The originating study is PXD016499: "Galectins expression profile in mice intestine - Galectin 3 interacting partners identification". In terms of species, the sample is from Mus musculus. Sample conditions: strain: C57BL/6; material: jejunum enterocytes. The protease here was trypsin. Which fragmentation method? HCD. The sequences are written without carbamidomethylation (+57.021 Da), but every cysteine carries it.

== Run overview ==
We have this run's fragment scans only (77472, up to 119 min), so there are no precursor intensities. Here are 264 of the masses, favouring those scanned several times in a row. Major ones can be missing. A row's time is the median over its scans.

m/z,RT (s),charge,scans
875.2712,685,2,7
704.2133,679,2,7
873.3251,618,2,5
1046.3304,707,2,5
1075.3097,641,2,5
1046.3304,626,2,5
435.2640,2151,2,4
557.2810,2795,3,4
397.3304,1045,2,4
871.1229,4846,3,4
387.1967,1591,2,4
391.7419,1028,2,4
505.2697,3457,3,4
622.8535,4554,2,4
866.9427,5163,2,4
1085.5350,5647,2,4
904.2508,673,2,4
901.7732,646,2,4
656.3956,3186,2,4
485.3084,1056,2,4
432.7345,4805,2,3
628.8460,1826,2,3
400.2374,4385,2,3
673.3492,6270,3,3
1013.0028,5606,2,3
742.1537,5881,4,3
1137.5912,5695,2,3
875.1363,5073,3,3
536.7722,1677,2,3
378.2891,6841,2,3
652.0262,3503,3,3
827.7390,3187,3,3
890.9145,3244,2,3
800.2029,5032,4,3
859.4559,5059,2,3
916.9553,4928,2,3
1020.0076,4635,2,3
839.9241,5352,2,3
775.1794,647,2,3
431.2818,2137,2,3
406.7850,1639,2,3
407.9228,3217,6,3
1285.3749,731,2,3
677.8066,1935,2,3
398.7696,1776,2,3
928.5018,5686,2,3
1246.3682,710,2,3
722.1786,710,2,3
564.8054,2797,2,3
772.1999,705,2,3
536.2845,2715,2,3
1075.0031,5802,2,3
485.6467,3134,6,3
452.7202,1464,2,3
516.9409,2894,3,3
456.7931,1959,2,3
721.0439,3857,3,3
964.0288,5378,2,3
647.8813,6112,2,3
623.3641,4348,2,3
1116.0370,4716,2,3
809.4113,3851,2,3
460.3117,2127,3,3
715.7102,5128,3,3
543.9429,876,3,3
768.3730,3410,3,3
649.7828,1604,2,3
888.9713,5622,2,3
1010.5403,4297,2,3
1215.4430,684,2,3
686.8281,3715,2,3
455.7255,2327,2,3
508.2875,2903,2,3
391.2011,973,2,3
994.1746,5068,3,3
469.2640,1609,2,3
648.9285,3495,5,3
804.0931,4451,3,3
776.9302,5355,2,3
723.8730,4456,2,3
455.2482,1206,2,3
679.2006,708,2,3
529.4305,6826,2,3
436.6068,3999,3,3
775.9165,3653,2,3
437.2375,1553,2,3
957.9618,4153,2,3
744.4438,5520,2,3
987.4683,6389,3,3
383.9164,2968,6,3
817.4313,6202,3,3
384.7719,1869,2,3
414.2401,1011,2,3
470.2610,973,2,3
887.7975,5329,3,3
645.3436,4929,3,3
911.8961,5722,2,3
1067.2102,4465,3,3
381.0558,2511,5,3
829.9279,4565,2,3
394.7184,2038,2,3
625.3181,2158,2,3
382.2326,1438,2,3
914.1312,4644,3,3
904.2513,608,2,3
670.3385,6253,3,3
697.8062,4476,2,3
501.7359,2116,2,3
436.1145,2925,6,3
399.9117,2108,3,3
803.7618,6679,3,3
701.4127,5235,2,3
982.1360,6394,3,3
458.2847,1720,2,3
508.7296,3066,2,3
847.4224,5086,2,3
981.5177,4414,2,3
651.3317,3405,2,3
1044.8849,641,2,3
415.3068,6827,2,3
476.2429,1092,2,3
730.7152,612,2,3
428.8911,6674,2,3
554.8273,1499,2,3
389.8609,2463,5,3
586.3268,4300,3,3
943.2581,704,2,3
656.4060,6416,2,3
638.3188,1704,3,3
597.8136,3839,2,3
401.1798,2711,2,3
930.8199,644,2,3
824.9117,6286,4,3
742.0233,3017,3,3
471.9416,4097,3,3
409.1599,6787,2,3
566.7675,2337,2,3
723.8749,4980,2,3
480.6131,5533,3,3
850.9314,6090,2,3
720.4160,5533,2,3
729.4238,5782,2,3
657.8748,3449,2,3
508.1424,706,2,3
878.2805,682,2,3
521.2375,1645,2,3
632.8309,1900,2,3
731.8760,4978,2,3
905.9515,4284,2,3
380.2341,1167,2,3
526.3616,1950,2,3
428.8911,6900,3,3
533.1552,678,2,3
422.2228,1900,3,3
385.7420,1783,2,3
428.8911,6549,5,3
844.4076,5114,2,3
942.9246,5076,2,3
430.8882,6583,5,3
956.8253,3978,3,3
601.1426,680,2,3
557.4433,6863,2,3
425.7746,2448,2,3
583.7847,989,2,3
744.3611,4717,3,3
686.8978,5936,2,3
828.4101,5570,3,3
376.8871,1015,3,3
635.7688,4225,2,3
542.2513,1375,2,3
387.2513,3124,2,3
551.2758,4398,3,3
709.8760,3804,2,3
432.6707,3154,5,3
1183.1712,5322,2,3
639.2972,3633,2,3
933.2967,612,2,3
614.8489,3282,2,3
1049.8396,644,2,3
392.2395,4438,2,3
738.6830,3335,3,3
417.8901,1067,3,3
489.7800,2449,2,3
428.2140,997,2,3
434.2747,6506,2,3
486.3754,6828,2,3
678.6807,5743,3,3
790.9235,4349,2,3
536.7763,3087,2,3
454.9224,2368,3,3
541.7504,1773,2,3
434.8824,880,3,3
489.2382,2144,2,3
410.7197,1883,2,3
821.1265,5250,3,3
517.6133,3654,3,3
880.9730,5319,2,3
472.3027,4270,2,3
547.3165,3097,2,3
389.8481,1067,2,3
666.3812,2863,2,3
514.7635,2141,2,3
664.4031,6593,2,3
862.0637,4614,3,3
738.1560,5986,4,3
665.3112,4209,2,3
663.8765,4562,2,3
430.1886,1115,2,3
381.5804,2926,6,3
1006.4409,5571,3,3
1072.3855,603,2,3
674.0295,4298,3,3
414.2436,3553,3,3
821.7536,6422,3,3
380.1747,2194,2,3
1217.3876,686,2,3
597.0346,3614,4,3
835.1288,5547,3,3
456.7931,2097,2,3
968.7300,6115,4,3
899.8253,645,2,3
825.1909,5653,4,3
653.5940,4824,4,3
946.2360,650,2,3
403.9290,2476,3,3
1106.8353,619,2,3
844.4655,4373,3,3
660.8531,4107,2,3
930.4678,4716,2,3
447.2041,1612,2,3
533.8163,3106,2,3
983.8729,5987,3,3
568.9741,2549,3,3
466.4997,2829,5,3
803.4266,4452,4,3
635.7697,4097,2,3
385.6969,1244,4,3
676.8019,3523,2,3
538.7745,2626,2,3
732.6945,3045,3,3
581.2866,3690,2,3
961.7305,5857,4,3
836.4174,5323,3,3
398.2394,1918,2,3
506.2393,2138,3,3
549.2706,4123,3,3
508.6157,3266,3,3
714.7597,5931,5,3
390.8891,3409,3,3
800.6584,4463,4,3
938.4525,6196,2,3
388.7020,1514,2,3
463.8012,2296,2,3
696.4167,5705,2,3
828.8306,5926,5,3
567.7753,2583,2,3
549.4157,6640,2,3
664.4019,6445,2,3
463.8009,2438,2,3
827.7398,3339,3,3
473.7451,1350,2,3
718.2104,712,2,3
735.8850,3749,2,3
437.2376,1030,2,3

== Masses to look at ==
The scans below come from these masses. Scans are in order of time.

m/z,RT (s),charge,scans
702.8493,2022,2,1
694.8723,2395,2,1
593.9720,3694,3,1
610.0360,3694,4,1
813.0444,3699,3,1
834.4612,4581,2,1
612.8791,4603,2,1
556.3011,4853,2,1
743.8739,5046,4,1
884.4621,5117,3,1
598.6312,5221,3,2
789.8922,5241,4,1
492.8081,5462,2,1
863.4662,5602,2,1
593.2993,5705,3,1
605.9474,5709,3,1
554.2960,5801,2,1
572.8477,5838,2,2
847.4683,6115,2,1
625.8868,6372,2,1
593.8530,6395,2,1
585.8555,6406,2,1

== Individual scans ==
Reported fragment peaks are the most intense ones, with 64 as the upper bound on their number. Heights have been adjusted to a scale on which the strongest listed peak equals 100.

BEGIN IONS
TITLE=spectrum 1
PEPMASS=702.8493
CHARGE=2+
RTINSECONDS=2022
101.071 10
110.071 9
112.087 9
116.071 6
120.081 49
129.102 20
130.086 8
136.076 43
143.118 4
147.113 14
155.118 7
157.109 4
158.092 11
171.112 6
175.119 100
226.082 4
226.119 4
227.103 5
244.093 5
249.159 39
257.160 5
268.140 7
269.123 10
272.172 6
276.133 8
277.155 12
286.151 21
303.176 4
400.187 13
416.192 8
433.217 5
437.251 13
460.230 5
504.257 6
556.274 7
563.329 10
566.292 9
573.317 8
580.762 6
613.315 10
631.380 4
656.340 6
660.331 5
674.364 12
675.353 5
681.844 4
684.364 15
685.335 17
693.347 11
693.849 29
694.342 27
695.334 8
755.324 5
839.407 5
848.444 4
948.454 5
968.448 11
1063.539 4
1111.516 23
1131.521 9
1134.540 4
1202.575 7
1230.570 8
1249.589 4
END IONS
Peak labels:
y1 +R 175.12
y3 +YV 437.25
y4 +E 566.29
y5 +E 695.33
b2 +YI 277.16
b6 839.41
b7 +E 968.45
b8 +Y 1131.52
b9 +V 1230.57
y1-H2O 157.11
y1-NH3 158.09
y2-NH3 257.16
y7-NH3 948.45
y8-NH3 1111.52
a2 249.16
parent-H2O++ 693.85
parent-NH3++ 694.34
int. RE-H2O 268.14
int. RE 286.15
Imm-R-NH3 112.09
Imm-Y 136.08
Likeliest peptide: YIYNREEYVR [0.99]

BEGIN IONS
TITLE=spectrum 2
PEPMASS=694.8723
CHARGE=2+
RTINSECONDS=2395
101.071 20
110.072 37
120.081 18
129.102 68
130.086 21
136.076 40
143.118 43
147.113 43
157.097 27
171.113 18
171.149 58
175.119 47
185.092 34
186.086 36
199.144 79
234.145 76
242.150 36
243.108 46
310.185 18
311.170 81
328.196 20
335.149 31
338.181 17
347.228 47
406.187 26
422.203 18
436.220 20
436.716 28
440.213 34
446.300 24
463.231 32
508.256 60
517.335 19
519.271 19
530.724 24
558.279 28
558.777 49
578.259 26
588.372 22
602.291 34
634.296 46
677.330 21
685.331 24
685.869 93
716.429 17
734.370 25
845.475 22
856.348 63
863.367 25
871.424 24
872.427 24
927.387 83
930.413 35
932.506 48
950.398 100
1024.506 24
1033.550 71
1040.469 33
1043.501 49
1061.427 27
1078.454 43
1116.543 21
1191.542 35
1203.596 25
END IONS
Peak labels:
y1 +K 147.11
y2 +S 234.15
y3 +I 347.23
y4 +V 446.30
y5 +A 517.34
y6 +A 588.37
y7 +Q 716.43
y8 +E 845.48
y9 +S 932.51
y10 +T 1033.55
b2 +QG 186.09
b3 +G 243.11
y1-H2O 129.10
y1-NH3 130.09
b4-H2O 338.18
b5-NH3 440.21
b11-H2O 1024.51
a1 101.07
parent-H2O++ 685.87
int. AAV 242.15
Likeliest peptide: QGGITSEQAAVISK [0.99]
Probable co-eluting peptide: VVIQSNDDIACR/2 at m/z 695.34, with y1 175.12, b2 199.14, y2 335.15, y3 406.19, y4 519.27, y5 634.30, y7 863.37, y8 950.40, y9 1078.45, y10 1191.54

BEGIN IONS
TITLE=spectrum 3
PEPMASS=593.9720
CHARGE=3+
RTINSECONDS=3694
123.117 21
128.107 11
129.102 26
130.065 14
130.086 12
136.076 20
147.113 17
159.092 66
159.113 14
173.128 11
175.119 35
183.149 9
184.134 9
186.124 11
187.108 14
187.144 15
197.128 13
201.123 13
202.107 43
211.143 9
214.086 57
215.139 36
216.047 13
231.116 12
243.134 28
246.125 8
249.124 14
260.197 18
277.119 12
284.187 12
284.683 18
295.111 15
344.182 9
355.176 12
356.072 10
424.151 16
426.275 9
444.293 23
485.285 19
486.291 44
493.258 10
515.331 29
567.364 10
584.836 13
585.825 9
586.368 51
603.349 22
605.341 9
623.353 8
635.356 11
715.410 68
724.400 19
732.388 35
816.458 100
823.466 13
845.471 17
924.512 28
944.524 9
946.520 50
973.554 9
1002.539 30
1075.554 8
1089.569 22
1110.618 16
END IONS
Peak labels:
y1 +K 147.11
y2 +L 260.20
y4 +PE 486.29
y5 +H 623.35
y6 +T 724.40
y7 +V 823.47
y8 +T 924.51
y10 +SV 1110.62
y11++ +V 605.34
b2 +FM(+15.99) 295.11
b3 +E 424.15
y1-H2O 129.10
y1-NH3 130.09
Likeliest peptide: FM(+15.99)EFVSVTVTHPELK [0.99]

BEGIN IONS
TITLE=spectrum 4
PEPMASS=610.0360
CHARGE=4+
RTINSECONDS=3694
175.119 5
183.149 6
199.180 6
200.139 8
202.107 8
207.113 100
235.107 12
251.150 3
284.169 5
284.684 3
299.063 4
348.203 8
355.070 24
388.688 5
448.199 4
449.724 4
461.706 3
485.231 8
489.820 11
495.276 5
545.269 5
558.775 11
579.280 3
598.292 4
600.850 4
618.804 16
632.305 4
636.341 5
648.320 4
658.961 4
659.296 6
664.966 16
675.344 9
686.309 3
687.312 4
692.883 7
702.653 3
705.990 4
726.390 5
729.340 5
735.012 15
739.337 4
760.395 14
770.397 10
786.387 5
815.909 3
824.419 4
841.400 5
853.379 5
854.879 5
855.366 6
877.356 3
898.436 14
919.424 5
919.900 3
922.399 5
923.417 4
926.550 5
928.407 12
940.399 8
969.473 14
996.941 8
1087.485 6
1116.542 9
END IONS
Peak labels:
y2 +HK 284.17
y5 +NEA 598.29
y6 +K 726.39
y8 +GD 898.44
y8++ 449.72
y9 +A 969.47
y10 +F 1116.54
y10++ 558.78
y11++ +F 632.31
y15++ 854.88
y16++ +F 928.41
y17++ +H 996.94
y17+++ 664.97
y18+++ +L 702.65
y19+++ +P 735.01
b2 +SF 235.11
b9 1087.49
y16-NH3++ 919.90
a2 207.11
int. LH 251.15
int. PLH 348.20
int. PLHFDE 739.34
Likeliest peptide: SFPLHFDENSFFAGDKNEAHK [0.99]

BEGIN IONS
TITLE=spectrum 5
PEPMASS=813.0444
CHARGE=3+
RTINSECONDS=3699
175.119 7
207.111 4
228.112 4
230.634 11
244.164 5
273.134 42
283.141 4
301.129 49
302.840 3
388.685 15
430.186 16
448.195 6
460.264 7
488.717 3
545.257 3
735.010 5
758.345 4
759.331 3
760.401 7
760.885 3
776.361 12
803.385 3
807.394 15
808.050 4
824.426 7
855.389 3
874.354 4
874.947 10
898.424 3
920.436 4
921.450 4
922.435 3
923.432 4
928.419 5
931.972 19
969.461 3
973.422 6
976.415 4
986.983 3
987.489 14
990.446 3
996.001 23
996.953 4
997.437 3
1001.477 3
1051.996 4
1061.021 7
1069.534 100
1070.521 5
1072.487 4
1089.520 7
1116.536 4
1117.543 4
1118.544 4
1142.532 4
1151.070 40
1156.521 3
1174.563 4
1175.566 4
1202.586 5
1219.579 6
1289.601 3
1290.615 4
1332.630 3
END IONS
The same neutral mass as scan 4, in a different charge state and at about the same time. Recurring here: scan 4's y8, y9, y10, y16++, y17++ and y19+++.
Peak labels:
y8 898.42
y9 +A 969.46
y10 +F 1116.54
y16++ 928.42
y17++ +H 996.95
y19+++ +PL 735.01
y20++ +F 1175.57
b8 973.42
b16++ 920.44
y12-H2O 1332.63
b10-H2O 1156.52
a2 207.11
y10 isotope 1117.54
y10 2nd isotope 1118.54
Likeliest peptide: SFPLHFDENSFFAGDKNEAHK [0.90]

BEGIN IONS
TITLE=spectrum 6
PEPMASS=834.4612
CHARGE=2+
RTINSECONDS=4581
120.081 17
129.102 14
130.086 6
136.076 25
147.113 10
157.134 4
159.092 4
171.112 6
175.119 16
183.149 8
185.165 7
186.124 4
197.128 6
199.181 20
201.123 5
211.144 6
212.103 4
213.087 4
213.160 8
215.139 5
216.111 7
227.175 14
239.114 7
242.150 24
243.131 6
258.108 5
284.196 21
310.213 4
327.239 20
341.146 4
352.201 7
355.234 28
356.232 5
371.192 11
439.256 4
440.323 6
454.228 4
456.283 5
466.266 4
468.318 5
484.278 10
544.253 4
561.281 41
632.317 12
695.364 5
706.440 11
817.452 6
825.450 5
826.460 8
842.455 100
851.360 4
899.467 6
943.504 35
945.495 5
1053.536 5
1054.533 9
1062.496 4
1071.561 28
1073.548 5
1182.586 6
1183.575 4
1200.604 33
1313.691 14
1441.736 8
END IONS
Peak labels:
y1 +R 175.12
y5 561.28
y6 +A 632.32
y8 +PL 842.46
y9 +T 943.50
y10 +Q 1071.56
y11 +E 1200.60
y12 +L 1313.69
y14 +GA 1441.74
b2 +LL 227.18
b3 +G 284.20
b4 +A 355.23
b5 +L 468.32
b8 +EQT 826.46
y5-NH3 544.25
y10-NH3 1054.53
y11-H2O 1182.59
y11-NH3 1183.58
a2 199.18
a4 327.24
a5 440.32
parent-H2O++ 825.45
int. LG 171.11
int. PL-CO 183.15
int. PL 211.14
int. LGA 242.15
int. EQ 258.11
int. LEQ 371.19
Likeliest peptide: LLGALEQTPLAPMASR [0.99]

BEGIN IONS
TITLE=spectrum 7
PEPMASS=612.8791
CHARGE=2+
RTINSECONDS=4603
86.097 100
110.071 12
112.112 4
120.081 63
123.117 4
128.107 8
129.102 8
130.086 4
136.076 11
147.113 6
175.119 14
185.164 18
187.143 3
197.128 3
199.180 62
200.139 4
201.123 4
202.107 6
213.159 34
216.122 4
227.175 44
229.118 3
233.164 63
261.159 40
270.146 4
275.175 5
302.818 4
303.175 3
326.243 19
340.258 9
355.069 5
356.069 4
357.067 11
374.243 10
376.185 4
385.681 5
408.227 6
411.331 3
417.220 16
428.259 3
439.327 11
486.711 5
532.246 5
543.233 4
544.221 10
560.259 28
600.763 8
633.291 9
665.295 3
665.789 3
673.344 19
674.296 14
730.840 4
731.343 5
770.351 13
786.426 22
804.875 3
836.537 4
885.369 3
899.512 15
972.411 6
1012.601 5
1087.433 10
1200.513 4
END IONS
Peak labels:
y1 +R 175.12
y4 +PQC 560.26
y5 +I 673.34
y6 +I 786.43
y7 +L 899.51
y8 +I 1012.60
b2 +VL 213.16
b3 +I 326.24
b4 +L 439.33
y4-NH3 543.23
a2 185.16
a4 411.33
int. LIL 340.26
Imm-L/I 86.10
Likeliest peptide: VLILIIPQCR [0.99]
Probable co-eluting peptide: ILFIFIDSDHTDNQR/3 at m/z 611.98, with b2 227.18, y2 303.18, b3 374.24, y3 417.22, y4 532.25, y5 633.29, y6 770.35, y8 972.41, y9 1087.43, y10 1200.51

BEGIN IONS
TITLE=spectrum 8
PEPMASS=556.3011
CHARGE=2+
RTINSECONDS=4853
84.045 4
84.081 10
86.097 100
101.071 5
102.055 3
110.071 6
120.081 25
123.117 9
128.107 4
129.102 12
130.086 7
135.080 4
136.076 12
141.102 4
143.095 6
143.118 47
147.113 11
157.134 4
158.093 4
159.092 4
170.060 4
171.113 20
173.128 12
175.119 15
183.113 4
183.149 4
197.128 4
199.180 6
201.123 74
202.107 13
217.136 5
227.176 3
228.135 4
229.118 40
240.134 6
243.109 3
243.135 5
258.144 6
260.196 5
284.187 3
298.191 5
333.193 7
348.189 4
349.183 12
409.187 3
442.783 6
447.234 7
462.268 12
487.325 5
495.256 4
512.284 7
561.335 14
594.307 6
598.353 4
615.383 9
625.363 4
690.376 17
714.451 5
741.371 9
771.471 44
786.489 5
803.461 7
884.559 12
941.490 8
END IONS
Peak labels:
y1 +K 147.11
y2 +W 333.19
y3 +N 447.23
y4 +F 594.31
y5 +F 741.37
y7 +SL 941.49
b2 +AV 171.11
b3 +S 258.14
y1-H2O 129.10
y1-NH3 130.09
b3-H2O 240.13
a2 143.12
int. SLF 348.19
int. FFN 409.19
int. SLFF 495.26
Imm-K-NH3 84.08
Imm-L/I 86.10
Imm-F 120.08
Imm-W 159.09
Likeliest peptide: AVSLFFNWK [0.99]

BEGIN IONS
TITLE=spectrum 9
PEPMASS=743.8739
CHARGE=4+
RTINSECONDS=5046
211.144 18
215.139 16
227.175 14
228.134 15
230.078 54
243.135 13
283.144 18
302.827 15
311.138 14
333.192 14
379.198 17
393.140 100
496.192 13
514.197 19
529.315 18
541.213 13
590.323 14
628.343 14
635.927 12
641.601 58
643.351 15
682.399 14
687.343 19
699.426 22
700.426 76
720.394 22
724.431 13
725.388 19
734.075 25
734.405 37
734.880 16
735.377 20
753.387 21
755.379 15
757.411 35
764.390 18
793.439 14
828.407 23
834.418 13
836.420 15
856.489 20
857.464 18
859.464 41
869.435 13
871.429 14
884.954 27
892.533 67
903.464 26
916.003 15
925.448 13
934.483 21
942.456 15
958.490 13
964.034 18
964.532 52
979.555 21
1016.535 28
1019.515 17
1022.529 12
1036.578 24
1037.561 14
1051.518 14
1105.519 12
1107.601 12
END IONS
Peak labels:
y9 903.46
y10 +I 1016.54
y16++ 828.41
y17++ +L 884.95
y18++ +V 934.48
b2 +EL 243.14
b10 871.43
b11 +A 942.46
b12 +Y 1105.52
y6-NH3 628.34
y15-NH3++ 755.38
a2 215.14
Likeliest peptide: ELGGAIDSGAAYVLEQASSHIGNSTQAAVR [0.90]

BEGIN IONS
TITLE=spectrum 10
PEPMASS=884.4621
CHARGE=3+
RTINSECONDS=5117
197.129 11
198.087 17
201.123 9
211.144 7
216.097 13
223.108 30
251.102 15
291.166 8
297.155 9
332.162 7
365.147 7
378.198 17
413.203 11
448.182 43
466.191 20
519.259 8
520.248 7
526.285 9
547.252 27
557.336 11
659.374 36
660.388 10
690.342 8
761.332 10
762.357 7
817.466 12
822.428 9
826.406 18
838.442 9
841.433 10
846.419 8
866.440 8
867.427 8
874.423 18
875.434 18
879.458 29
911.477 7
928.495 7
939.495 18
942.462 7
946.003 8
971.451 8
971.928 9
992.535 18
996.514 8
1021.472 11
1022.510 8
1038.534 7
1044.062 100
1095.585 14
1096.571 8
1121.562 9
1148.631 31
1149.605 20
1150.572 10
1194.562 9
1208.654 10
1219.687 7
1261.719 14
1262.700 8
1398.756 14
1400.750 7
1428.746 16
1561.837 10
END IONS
Peak labels:
y3 +SGK 291.17
y4 +S 378.20
y7 +PAL 659.37
y8 +Y 822.43
y9 +G 879.46
y10 +L 992.54
y12 +GV 1148.63
y13 +L 1261.72
y14 +H 1398.76
y15 +Y 1561.84
y18++ +SEI 946.00
y20++ +PV 1044.06
b2 +SY 251.10
b3 +N 365.15
b4 +T 466.19
b4-H2O 448.18
b5-H2O 547.25
a2 223.11
int. VP 197.13
int. NT-H2O 198.09
int. TV 201.12
int. NT 216.10
int. YPA 332.16
int. PVSE 413.20
int. PVSEI 526.29
Likeliest peptide: SYNTVPVSEIYHLGVLGYPALSSGK [0.99]

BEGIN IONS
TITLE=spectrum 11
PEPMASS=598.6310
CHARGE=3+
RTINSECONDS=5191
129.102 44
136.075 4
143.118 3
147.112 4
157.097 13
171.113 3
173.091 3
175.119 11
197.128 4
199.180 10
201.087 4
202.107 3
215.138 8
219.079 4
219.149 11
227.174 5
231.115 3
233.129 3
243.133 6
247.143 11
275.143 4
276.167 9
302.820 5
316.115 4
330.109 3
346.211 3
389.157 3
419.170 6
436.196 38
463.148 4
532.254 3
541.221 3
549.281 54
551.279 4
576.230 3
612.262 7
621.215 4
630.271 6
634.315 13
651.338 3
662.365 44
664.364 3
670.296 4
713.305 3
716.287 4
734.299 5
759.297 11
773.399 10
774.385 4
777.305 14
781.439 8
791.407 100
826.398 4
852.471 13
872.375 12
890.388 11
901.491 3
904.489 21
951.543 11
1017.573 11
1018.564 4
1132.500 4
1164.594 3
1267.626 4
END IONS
Peak labels:
y1 +R 175.12
y2 +T 276.17
y3 +C 436.20
y4 +L 549.28
y4++ 275.14
y5 +I 662.37
y6 +E 791.41
y7 +I 904.49
y8 +L 1017.57
y9 +M(+15.99) 1164.59
b2 +GV 157.10
b7 630.27
b8 +M(+15.99) 777.31
b9 +L 890.39
y3-NH3 419.17
y4-NH3 532.25
y6-H2O 773.40
y6-NH3 774.39
b6-H2O 541.22
b7-H2O 612.26
b8-CH4SO 713.31
b8-H2O 759.30
b9-CH4SO 826.40
b9-H2O 872.38
a2 129.10
int. EA-CO 173.09
int. LI-CO 199.18
int. EA 201.09
int. IE-CO 215.14
int. AM(+15.99) 219.08
int. LI 227.17
int. IE 243.13
int. DEA 316.12
int. DEAM(+15.99) 463.15
Likeliest peptide: GVGTDEAM(+15.99)LIEILCTR [0.99]

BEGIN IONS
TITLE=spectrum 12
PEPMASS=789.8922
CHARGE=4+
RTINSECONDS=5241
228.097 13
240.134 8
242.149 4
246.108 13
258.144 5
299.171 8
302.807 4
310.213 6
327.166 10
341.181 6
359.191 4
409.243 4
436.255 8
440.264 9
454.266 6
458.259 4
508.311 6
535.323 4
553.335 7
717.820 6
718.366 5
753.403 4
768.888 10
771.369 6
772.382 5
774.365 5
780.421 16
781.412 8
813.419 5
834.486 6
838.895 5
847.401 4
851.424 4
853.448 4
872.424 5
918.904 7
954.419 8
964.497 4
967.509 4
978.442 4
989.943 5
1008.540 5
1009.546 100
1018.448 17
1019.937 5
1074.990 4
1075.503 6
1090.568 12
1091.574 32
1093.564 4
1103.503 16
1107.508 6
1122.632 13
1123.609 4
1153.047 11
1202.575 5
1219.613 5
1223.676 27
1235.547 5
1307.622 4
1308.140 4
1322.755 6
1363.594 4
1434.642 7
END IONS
Peak labels:
y5 718.37
y6 +E 847.40
y7 +M 978.44
y8 +E 1107.51
y9 +Q 1235.55
y10 +Q 1363.59
y11 +A 1434.64
y11++ 717.82
y12++ +L 774.37
y13++ +E 838.90
y14++ +C 918.90
y15++ +A 954.42
y16++ +A 989.94
y17++ +G 1018.45
y18++ +L 1074.99
y19++ +G 1103.50
y20++ +V 1153.05
y21++ +V 1202.58
y23++ +PL 1307.62
b3 +SGT 246.11
b8 753.40
b3-H2O 228.10
b4-H2O 327.17
b9-H2O 834.49
int. LGA 242.15
int. GLGA 299.17
int. PLV 310.21
int. PTPL 409.24
int. PTPLV 508.31
Likeliest peptide: SGTVPTPLVVGLGAACELAQQEMEYDHKR [0.99]
Probable co-eluting peptide: ASVVTLPVYLNFTR/2 at m/z 790.45, with b3 258.14, b5 458.26, y6 813.42, y8 1009.55, y9 1122.63, y10 1223.68

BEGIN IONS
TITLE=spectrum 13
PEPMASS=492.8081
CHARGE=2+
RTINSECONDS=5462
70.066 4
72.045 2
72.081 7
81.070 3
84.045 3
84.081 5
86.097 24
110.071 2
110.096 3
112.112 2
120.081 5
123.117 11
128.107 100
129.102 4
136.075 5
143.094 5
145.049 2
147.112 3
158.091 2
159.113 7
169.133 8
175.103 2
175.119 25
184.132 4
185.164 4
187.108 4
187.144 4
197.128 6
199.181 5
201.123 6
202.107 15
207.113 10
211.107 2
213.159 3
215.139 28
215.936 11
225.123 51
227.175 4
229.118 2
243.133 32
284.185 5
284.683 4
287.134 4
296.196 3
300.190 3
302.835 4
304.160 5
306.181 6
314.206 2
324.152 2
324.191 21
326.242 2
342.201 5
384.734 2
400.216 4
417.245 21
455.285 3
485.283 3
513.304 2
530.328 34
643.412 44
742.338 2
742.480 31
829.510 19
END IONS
Peak labels:
y1 +R 175.12
y2 +E 304.16
y3 +L 417.25
y4 +L 530.33
b2 +LV 213.16
b3 +I 326.24
b4 +E 455.29
y1-NH3 158.09
y2-NH3 287.13
y3-NH3 400.22
y4-NH3 513.30
a2 185.16
int. VIE-H2O 324.19
int. VIE 342.20
Imm-V 72.08
Imm-E-H2O 84.05
Imm-L/I 86.10
Likeliest peptide: LVIELLER [0.99]

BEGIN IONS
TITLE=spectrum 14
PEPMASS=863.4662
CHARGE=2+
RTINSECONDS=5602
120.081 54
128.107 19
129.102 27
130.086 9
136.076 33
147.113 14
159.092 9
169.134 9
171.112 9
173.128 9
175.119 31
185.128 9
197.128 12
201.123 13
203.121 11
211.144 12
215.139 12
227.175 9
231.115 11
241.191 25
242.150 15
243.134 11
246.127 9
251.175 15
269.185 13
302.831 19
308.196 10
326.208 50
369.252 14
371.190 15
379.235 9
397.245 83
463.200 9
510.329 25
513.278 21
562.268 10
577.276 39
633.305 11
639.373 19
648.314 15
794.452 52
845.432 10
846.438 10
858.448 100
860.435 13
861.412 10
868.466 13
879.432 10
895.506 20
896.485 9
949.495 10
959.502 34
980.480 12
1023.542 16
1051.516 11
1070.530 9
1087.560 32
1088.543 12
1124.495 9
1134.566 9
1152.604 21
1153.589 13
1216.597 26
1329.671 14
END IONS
Peak labels:
y1 +R 175.12
y5 577.28
y6 +A 648.31
y8 +PL 858.45
y9 +T 959.50
y10 +Q 1087.56
y11 +E 1216.60
y12 +L 1329.67
b2 +(+42.01)-LL 269.19
b3 +G 326.21
b4 +A 397.25
b5 +L 510.33
b6 +E 639.37
b8 +QT 868.47
y4-NH3 463.20
y5-CH4SO 513.28
y8-CH4SO 794.45
y10-NH3 1070.53
y11-CH4SO 1152.60
b2-H2O 251.18
b3-H2O 308.20
b4-H2O 379.24
a1 128.11
a2 241.19
a4 369.25
int. LG 171.11
int. AL 185.13
int. PL 211.14
int. LE-CO 215.14
int. LGA 242.15
int. LE 243.13
int. LEQ 371.19
Likeliest peptide: (+42.01)-LLGALEQTPLAPM(+15.99)ASR [0.85]; alternatively anything else [0.15]

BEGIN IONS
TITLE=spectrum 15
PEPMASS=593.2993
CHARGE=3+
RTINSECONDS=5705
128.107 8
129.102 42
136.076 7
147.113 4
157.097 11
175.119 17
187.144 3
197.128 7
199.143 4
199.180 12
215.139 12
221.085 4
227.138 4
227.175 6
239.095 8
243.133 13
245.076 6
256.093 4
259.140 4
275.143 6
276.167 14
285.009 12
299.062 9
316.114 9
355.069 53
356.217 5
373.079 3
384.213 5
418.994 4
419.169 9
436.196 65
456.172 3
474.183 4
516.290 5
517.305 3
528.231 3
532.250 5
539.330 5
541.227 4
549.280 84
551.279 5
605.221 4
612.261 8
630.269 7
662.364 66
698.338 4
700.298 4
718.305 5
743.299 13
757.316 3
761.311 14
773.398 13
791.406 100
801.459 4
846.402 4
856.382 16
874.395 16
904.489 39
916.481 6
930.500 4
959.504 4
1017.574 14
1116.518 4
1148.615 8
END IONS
Relative to scan 11, the neutral mass is about 16.00 Da lighter. Recurring here: that scan's y2, y3, y4, y4++, y5, y6, y7 and y8. Shifted by that mass: that scan's b8 to 761.31, b9 to 874.40, y9 to 1148.62.
Peak labels:
y1 +R 175.12
y2 +T 276.17
y3 +C 436.20
y4 +L 549.28
y4++ 275.14
y5 +I 662.36
y6 +E 791.41
y7 +I 904.49
y8 +L 1017.57
y9 +M 1148.62
b2 +GV 157.10
b7 630.27
b8 +M 761.31
b9 +L 874.40
b11 +IE 1116.52
y2-NH3 259.14
y3-NH3 419.17
y4-NH3 532.25
y6-H2O 773.40
b6-H2O 541.23
b7-H2O 612.26
b8-H2O 743.30
b9-H2O 856.38
a2 129.10
a9 846.40
int. LI-CO 199.18
int. IE-CO 215.14
int. LI 227.18
int. IE 243.13
int. DE 245.08
int. DEA 316.11
int. LIE 356.22
Likeliest peptide: GVGTDEAMLIEILCTR [0.99]

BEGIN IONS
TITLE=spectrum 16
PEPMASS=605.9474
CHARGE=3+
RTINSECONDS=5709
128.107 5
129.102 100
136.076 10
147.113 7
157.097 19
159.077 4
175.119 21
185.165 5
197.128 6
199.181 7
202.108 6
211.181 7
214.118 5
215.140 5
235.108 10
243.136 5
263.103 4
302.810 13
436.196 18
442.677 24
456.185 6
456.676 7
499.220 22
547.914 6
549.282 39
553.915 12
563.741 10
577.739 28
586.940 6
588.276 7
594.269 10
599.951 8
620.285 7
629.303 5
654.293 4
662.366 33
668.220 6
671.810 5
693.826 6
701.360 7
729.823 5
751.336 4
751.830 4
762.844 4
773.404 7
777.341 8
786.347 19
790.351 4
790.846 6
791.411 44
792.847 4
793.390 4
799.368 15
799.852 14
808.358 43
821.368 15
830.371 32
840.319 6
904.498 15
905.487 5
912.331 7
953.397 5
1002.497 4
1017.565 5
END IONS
Relative to scan 15, this peptide measures about 37.94 Da heavier. The peaks in common include that scan's b2, y1, y3, y4, y5, y6, y7 and y8. Shifted by that mass: that scan's b7 to 668.22, b9 to 912.33.
Peak labels:
y1 +R 175.12
y3 +CT 436.20
y4 +L 549.28
y5 +I 662.37
y6 +E 791.41
y7 +I 904.50
y8 +L 1017.57
y11++ +E(+37.95)AM 693.83
y12++ +D 751.34
y14++ +GT 830.37
y14+++ 553.92
y15+++ +V 586.94
b2 +GV 157.10
b3 +G 214.12
b7 668.22
b9 +ML 912.33
y6-H2O 773.40
y13-H2O++ 792.85
y14-H2O++ 821.37
a2 129.10
parent-H2O+++ 599.95
int. GT 159.08
int. IE-CO 215.14
int. IE 243.14
Likeliest peptide: GVGTDEAMLIEILCTR with a calcium ion in place of two protons (+37.947 Da); the site is not settled [0.90]

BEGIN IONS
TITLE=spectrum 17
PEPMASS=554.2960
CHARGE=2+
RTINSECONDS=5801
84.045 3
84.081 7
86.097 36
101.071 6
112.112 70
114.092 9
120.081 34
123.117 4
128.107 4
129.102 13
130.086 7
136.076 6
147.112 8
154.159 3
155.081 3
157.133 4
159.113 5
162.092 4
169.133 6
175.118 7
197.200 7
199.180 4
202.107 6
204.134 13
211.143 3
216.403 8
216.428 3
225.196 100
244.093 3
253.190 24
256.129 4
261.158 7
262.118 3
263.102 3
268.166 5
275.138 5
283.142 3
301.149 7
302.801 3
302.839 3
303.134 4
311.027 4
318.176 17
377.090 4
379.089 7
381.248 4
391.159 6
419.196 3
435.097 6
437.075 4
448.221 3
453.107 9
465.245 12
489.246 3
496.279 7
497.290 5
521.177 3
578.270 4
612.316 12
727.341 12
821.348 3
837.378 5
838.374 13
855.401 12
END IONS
Peak labels:
y1 +K 147.11
y2 +G 204.13
y3 +N 318.18
y4 +F 465.25
y5 +F 612.32
y6 +D 727.34
y7 +Q 855.40
b2 +(+26.02)-LL 253.19
b3 +Q 381.25
b4 +D 496.28
y1-H2O 129.10
y1-NH3 130.09
y3-NH3 301.15
y4-NH3 448.22
y7-NH3 838.37
y7-H2O++ 419.20
a1 112.11
a2 225.20
int. QD 244.09
int. FN 262.12
int. DF 263.10
int. QDF 391.16
Imm-Q-NH3 84.05
Imm-K-NH3 84.08
Imm-L/I 86.10
Imm-Q 101.07
Imm-F 120.08
Likeliest peptide: (+26.02)-LLQDFFNGK [0.85]; alternatively anything else [0.15]

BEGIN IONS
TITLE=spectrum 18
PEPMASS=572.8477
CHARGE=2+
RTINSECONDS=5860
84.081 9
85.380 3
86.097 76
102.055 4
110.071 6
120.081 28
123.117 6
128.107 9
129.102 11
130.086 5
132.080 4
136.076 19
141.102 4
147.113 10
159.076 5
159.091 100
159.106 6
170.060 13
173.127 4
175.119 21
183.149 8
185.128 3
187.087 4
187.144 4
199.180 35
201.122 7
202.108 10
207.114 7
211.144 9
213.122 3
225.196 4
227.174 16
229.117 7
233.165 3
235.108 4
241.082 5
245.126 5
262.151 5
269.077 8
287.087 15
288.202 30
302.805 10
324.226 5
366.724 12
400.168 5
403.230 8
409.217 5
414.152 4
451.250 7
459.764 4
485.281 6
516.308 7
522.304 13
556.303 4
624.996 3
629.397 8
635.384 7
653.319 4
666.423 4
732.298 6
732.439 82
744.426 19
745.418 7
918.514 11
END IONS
Peak labels:
y1 +R 175.12
y2 +S 262.15
y3 +F 409.22
y4 +L 522.30
y5 +L 635.38
y6 +P 732.44
y6++ 366.72
y7 +W 918.51
y7++ 459.76
y8++ +L 516.31
b2 +LL 227.17
y2-NH3 245.13
y7-NH3++ 451.25
a2 199.18
int. PL-CO 183.15
int. FS-CO 207.11
int. PL 211.14
int. FS 235.11
int. PLL 324.23
Imm-L/I 86.10
Imm-F 120.08
Imm-W 159.09
Likeliest peptide: LLWPLLFSR [0.99]

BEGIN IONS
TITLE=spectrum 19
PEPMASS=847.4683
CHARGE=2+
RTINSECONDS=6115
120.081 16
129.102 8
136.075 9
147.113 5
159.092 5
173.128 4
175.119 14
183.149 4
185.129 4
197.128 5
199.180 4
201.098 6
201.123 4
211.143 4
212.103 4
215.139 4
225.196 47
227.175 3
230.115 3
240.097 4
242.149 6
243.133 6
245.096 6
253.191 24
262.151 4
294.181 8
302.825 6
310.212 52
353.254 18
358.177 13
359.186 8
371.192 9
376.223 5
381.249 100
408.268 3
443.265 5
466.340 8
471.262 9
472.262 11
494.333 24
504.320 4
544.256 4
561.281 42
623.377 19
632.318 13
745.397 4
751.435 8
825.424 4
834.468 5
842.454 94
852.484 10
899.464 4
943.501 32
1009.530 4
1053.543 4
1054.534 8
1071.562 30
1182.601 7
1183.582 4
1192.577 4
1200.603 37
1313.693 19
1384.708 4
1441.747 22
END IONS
Relative to scan 6, this peptide measures about 26.01 Da heavier. Shared peaks include that scan's y5, y6, y8, y9, y10, y11, y12 and y14. Moved by the same mass: that scan's b2 to 253.19, b3 to 310.21, b4 to 381.25, b5 to 494.33, b8 to 852.48.
Peak labels:
y1 +R 175.12
y2 +S 262.15
y5 +PMA 561.28
y6 +A 632.32
y7 +L 745.40
y8 +P 842.45
y9 +T 943.50
y10 +Q 1071.56
y11 +E 1200.60
y12 +L 1313.69
y14 +GA 1441.75
b2 +(+26.02)-LL 253.19
b3 +G 310.21
b4 +A 381.25
b5 +L 494.33
b6 +E 623.38
b7 +Q 751.44
b8 +T 852.48
y5-NH3 544.26
y8-NH3 825.42
y10-H2O 1053.54
y10-NH3 1054.53
y11-H2O 1182.60
y11-NH3 1183.58
b8-H2O 834.47
a2 225.20
a4 353.25
a5 466.34
int. PL-CO 183.15
int. AL 185.13
int. PL 211.14
int. QT-H2O 212.10
int. LE-CO 215.14
int. QT 230.12
int. LGA 242.15
int. LE 243.13
int. LEQ 371.19
Likeliest peptide: (+26.02)-LLGALEQTPLAPMASR [0.90]

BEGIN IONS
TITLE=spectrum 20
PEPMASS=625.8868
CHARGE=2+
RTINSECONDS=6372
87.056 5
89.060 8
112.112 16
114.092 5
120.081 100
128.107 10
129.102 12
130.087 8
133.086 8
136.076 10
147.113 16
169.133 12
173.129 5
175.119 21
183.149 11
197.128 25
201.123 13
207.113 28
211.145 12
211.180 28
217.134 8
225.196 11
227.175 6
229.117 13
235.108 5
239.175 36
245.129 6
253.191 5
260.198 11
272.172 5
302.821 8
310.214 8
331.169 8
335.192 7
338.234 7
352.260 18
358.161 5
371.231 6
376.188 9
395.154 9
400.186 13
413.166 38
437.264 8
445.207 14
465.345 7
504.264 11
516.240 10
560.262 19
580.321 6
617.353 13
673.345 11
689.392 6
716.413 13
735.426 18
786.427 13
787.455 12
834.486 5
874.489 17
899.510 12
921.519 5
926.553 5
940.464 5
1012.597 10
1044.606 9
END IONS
Compared with scan 7, the neutral mass is about 26.02 Da heavier. The peaks in common include that scan's y1, y4, y5, y6, y7 and y8. Shifted by that mass: scan 7's b2 to 239.18, b3 to 352.26, b4 to 465.35.
Peak labels:
y1 +R 175.12
y4 +PQC 560.26
y5 +I 673.35
y6 +I 786.43
y7 +L 899.51
y8 +I 1012.60
b2 +(+26.02)-VL 239.18
b3 +I 352.26
b4 +L 465.35
a2 211.18
Likeliest peptide: (+26.02)-VLILIIPQCR [0.85]; alternatively anything else [0.15]

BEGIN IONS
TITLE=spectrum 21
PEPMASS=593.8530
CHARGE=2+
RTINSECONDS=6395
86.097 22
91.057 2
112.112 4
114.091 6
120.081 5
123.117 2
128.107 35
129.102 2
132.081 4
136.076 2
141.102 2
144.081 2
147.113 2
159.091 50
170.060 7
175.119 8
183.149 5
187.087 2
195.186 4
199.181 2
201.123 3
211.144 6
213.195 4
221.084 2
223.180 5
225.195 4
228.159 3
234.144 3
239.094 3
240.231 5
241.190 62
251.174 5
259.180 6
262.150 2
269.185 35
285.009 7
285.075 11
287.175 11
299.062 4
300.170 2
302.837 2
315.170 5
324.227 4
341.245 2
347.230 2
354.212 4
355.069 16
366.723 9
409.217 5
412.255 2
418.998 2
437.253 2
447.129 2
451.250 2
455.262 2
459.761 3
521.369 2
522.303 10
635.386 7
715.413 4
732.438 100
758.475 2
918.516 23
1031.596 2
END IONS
Compared with scan 18, the neutral mass is about 42.01 Da heavier. Recurring here: that scan's y2, y3, y4, y5, y6, y6++, y7 and y7++. Moved by the same mass: scan 18's b2 to 269.19.
Peak labels:
y1 +R 175.12
y2 +S 262.15
y3 +F 409.22
y4 +L 522.30
y5 +L 635.39
y6 +P 732.44
y6++ 366.72
y7 +W 918.52
y7++ 459.76
y8 +L 1031.60
b2 +(+42.01)-LL 269.19
b3 +W 455.26
y6-NH3 715.41
y7-NH3++ 451.25
b2-H2O 251.17
b3-H2O 437.25
a1 128.11
a2 241.19
int. PL-CO 183.15
int. PL 211.14
int. LW 300.17
int. PLL 324.23
Imm-L/I 86.10
Imm-F 120.08
Imm-W 159.09
Likeliest peptide: (+42.01)-LLWPLLFSR [0.80]; alternatively anything else [0.20]

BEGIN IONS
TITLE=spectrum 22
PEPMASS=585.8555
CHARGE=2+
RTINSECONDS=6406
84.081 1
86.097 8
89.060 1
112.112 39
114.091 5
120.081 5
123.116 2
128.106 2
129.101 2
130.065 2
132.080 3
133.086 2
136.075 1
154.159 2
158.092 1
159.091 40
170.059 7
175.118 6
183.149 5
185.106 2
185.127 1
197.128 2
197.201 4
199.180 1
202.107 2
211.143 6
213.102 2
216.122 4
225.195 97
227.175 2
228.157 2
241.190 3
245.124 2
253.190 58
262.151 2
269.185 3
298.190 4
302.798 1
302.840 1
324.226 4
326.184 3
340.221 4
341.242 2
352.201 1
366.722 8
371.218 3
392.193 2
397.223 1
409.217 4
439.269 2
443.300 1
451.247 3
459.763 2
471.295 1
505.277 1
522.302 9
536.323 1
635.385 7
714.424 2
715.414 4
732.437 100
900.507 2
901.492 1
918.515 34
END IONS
Relative to scan 18, this peptide measures about 26.02 Da heavier. The peaks in common include scan 18's y2, y3, y4, y5, y6, y6++, y7 and y7++. Moved by the same mass: that scan's b2 to 253.19.
Peak labels:
y1 +R 175.12
y2 +S 262.15
y3 +F 409.22
y4 +L 522.30
y5 +L 635.39
y6 +P 732.44
y6++ 366.72
y7 +W 918.52
y7++ 459.76
b2 +(+26.02)-LL 253.19
b3 +W 439.27
b4 +P 536.32
y1-NH3 158.09
y2-NH3 245.12
y3-NH3 392.19
y4-NH3 505.28
y6-H2O 714.42
y6-NH3 715.41
y7-H2O 900.51
y7-NH3 901.49
y7-NH3++ 451.25
a1 112.11
a2 225.20
int. PL-CO 183.15
int. LL-CO 199.18
int. PL 211.14
int. LL 227.18
int. PLL 324.23
int. LWP 397.22
int. PLLF 471.30
Imm-L/I 86.10
Imm-F 120.08
Imm-W 159.09
Likeliest peptide: (+26.02)-LLWPLLFSR [0.85]; alternatively anything else [0.15]

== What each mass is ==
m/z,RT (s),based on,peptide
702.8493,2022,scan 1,YIYNREEYVR
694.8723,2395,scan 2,QGGITSEQAAVISK
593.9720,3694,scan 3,FM(+15.99)EFVSVTVTHPELK
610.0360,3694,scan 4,SFPLHFDENSFFAGDKNEAHK
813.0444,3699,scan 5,SFPLHFDENSFFAGDKNEAHK
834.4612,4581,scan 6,LLGALEQTPLAPMASR
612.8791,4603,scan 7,VLILIIPQCR
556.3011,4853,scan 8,AVSLFFNWK
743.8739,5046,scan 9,ELGGAIDSGAAYVLEQASSHIGNSTQAAVR
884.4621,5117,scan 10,SYNTVPVSEIYHLGVLGYPALSSGK
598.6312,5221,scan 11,GVGTDEAM(+15.99)LIEILCTR
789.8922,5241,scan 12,SGTVPTPLVVGLGAACELAQQEMEYDHKR
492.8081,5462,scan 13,LVIELLER
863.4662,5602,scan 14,(+42.01)-LLGALEQTPLAPM(+15.99)ASR
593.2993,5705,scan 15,GVGTDEAMLIEILCTR
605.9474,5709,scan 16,"GVGTDEAMLIEILCTR and a calcium ion in place of two protons (+37.947 Da), position not fixed by the fragments"
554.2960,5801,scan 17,(+26.02)-LLQDFFNGK
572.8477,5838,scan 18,LLWPLLFSR
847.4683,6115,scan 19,(+26.02)-LLGALEQTPLAPMASR
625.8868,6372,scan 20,(+26.02)-VLILIIPQCR
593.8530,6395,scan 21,(+42.01)-LLWPLLFSR (uncertain)
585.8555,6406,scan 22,(+26.02)-LLWPLLFSR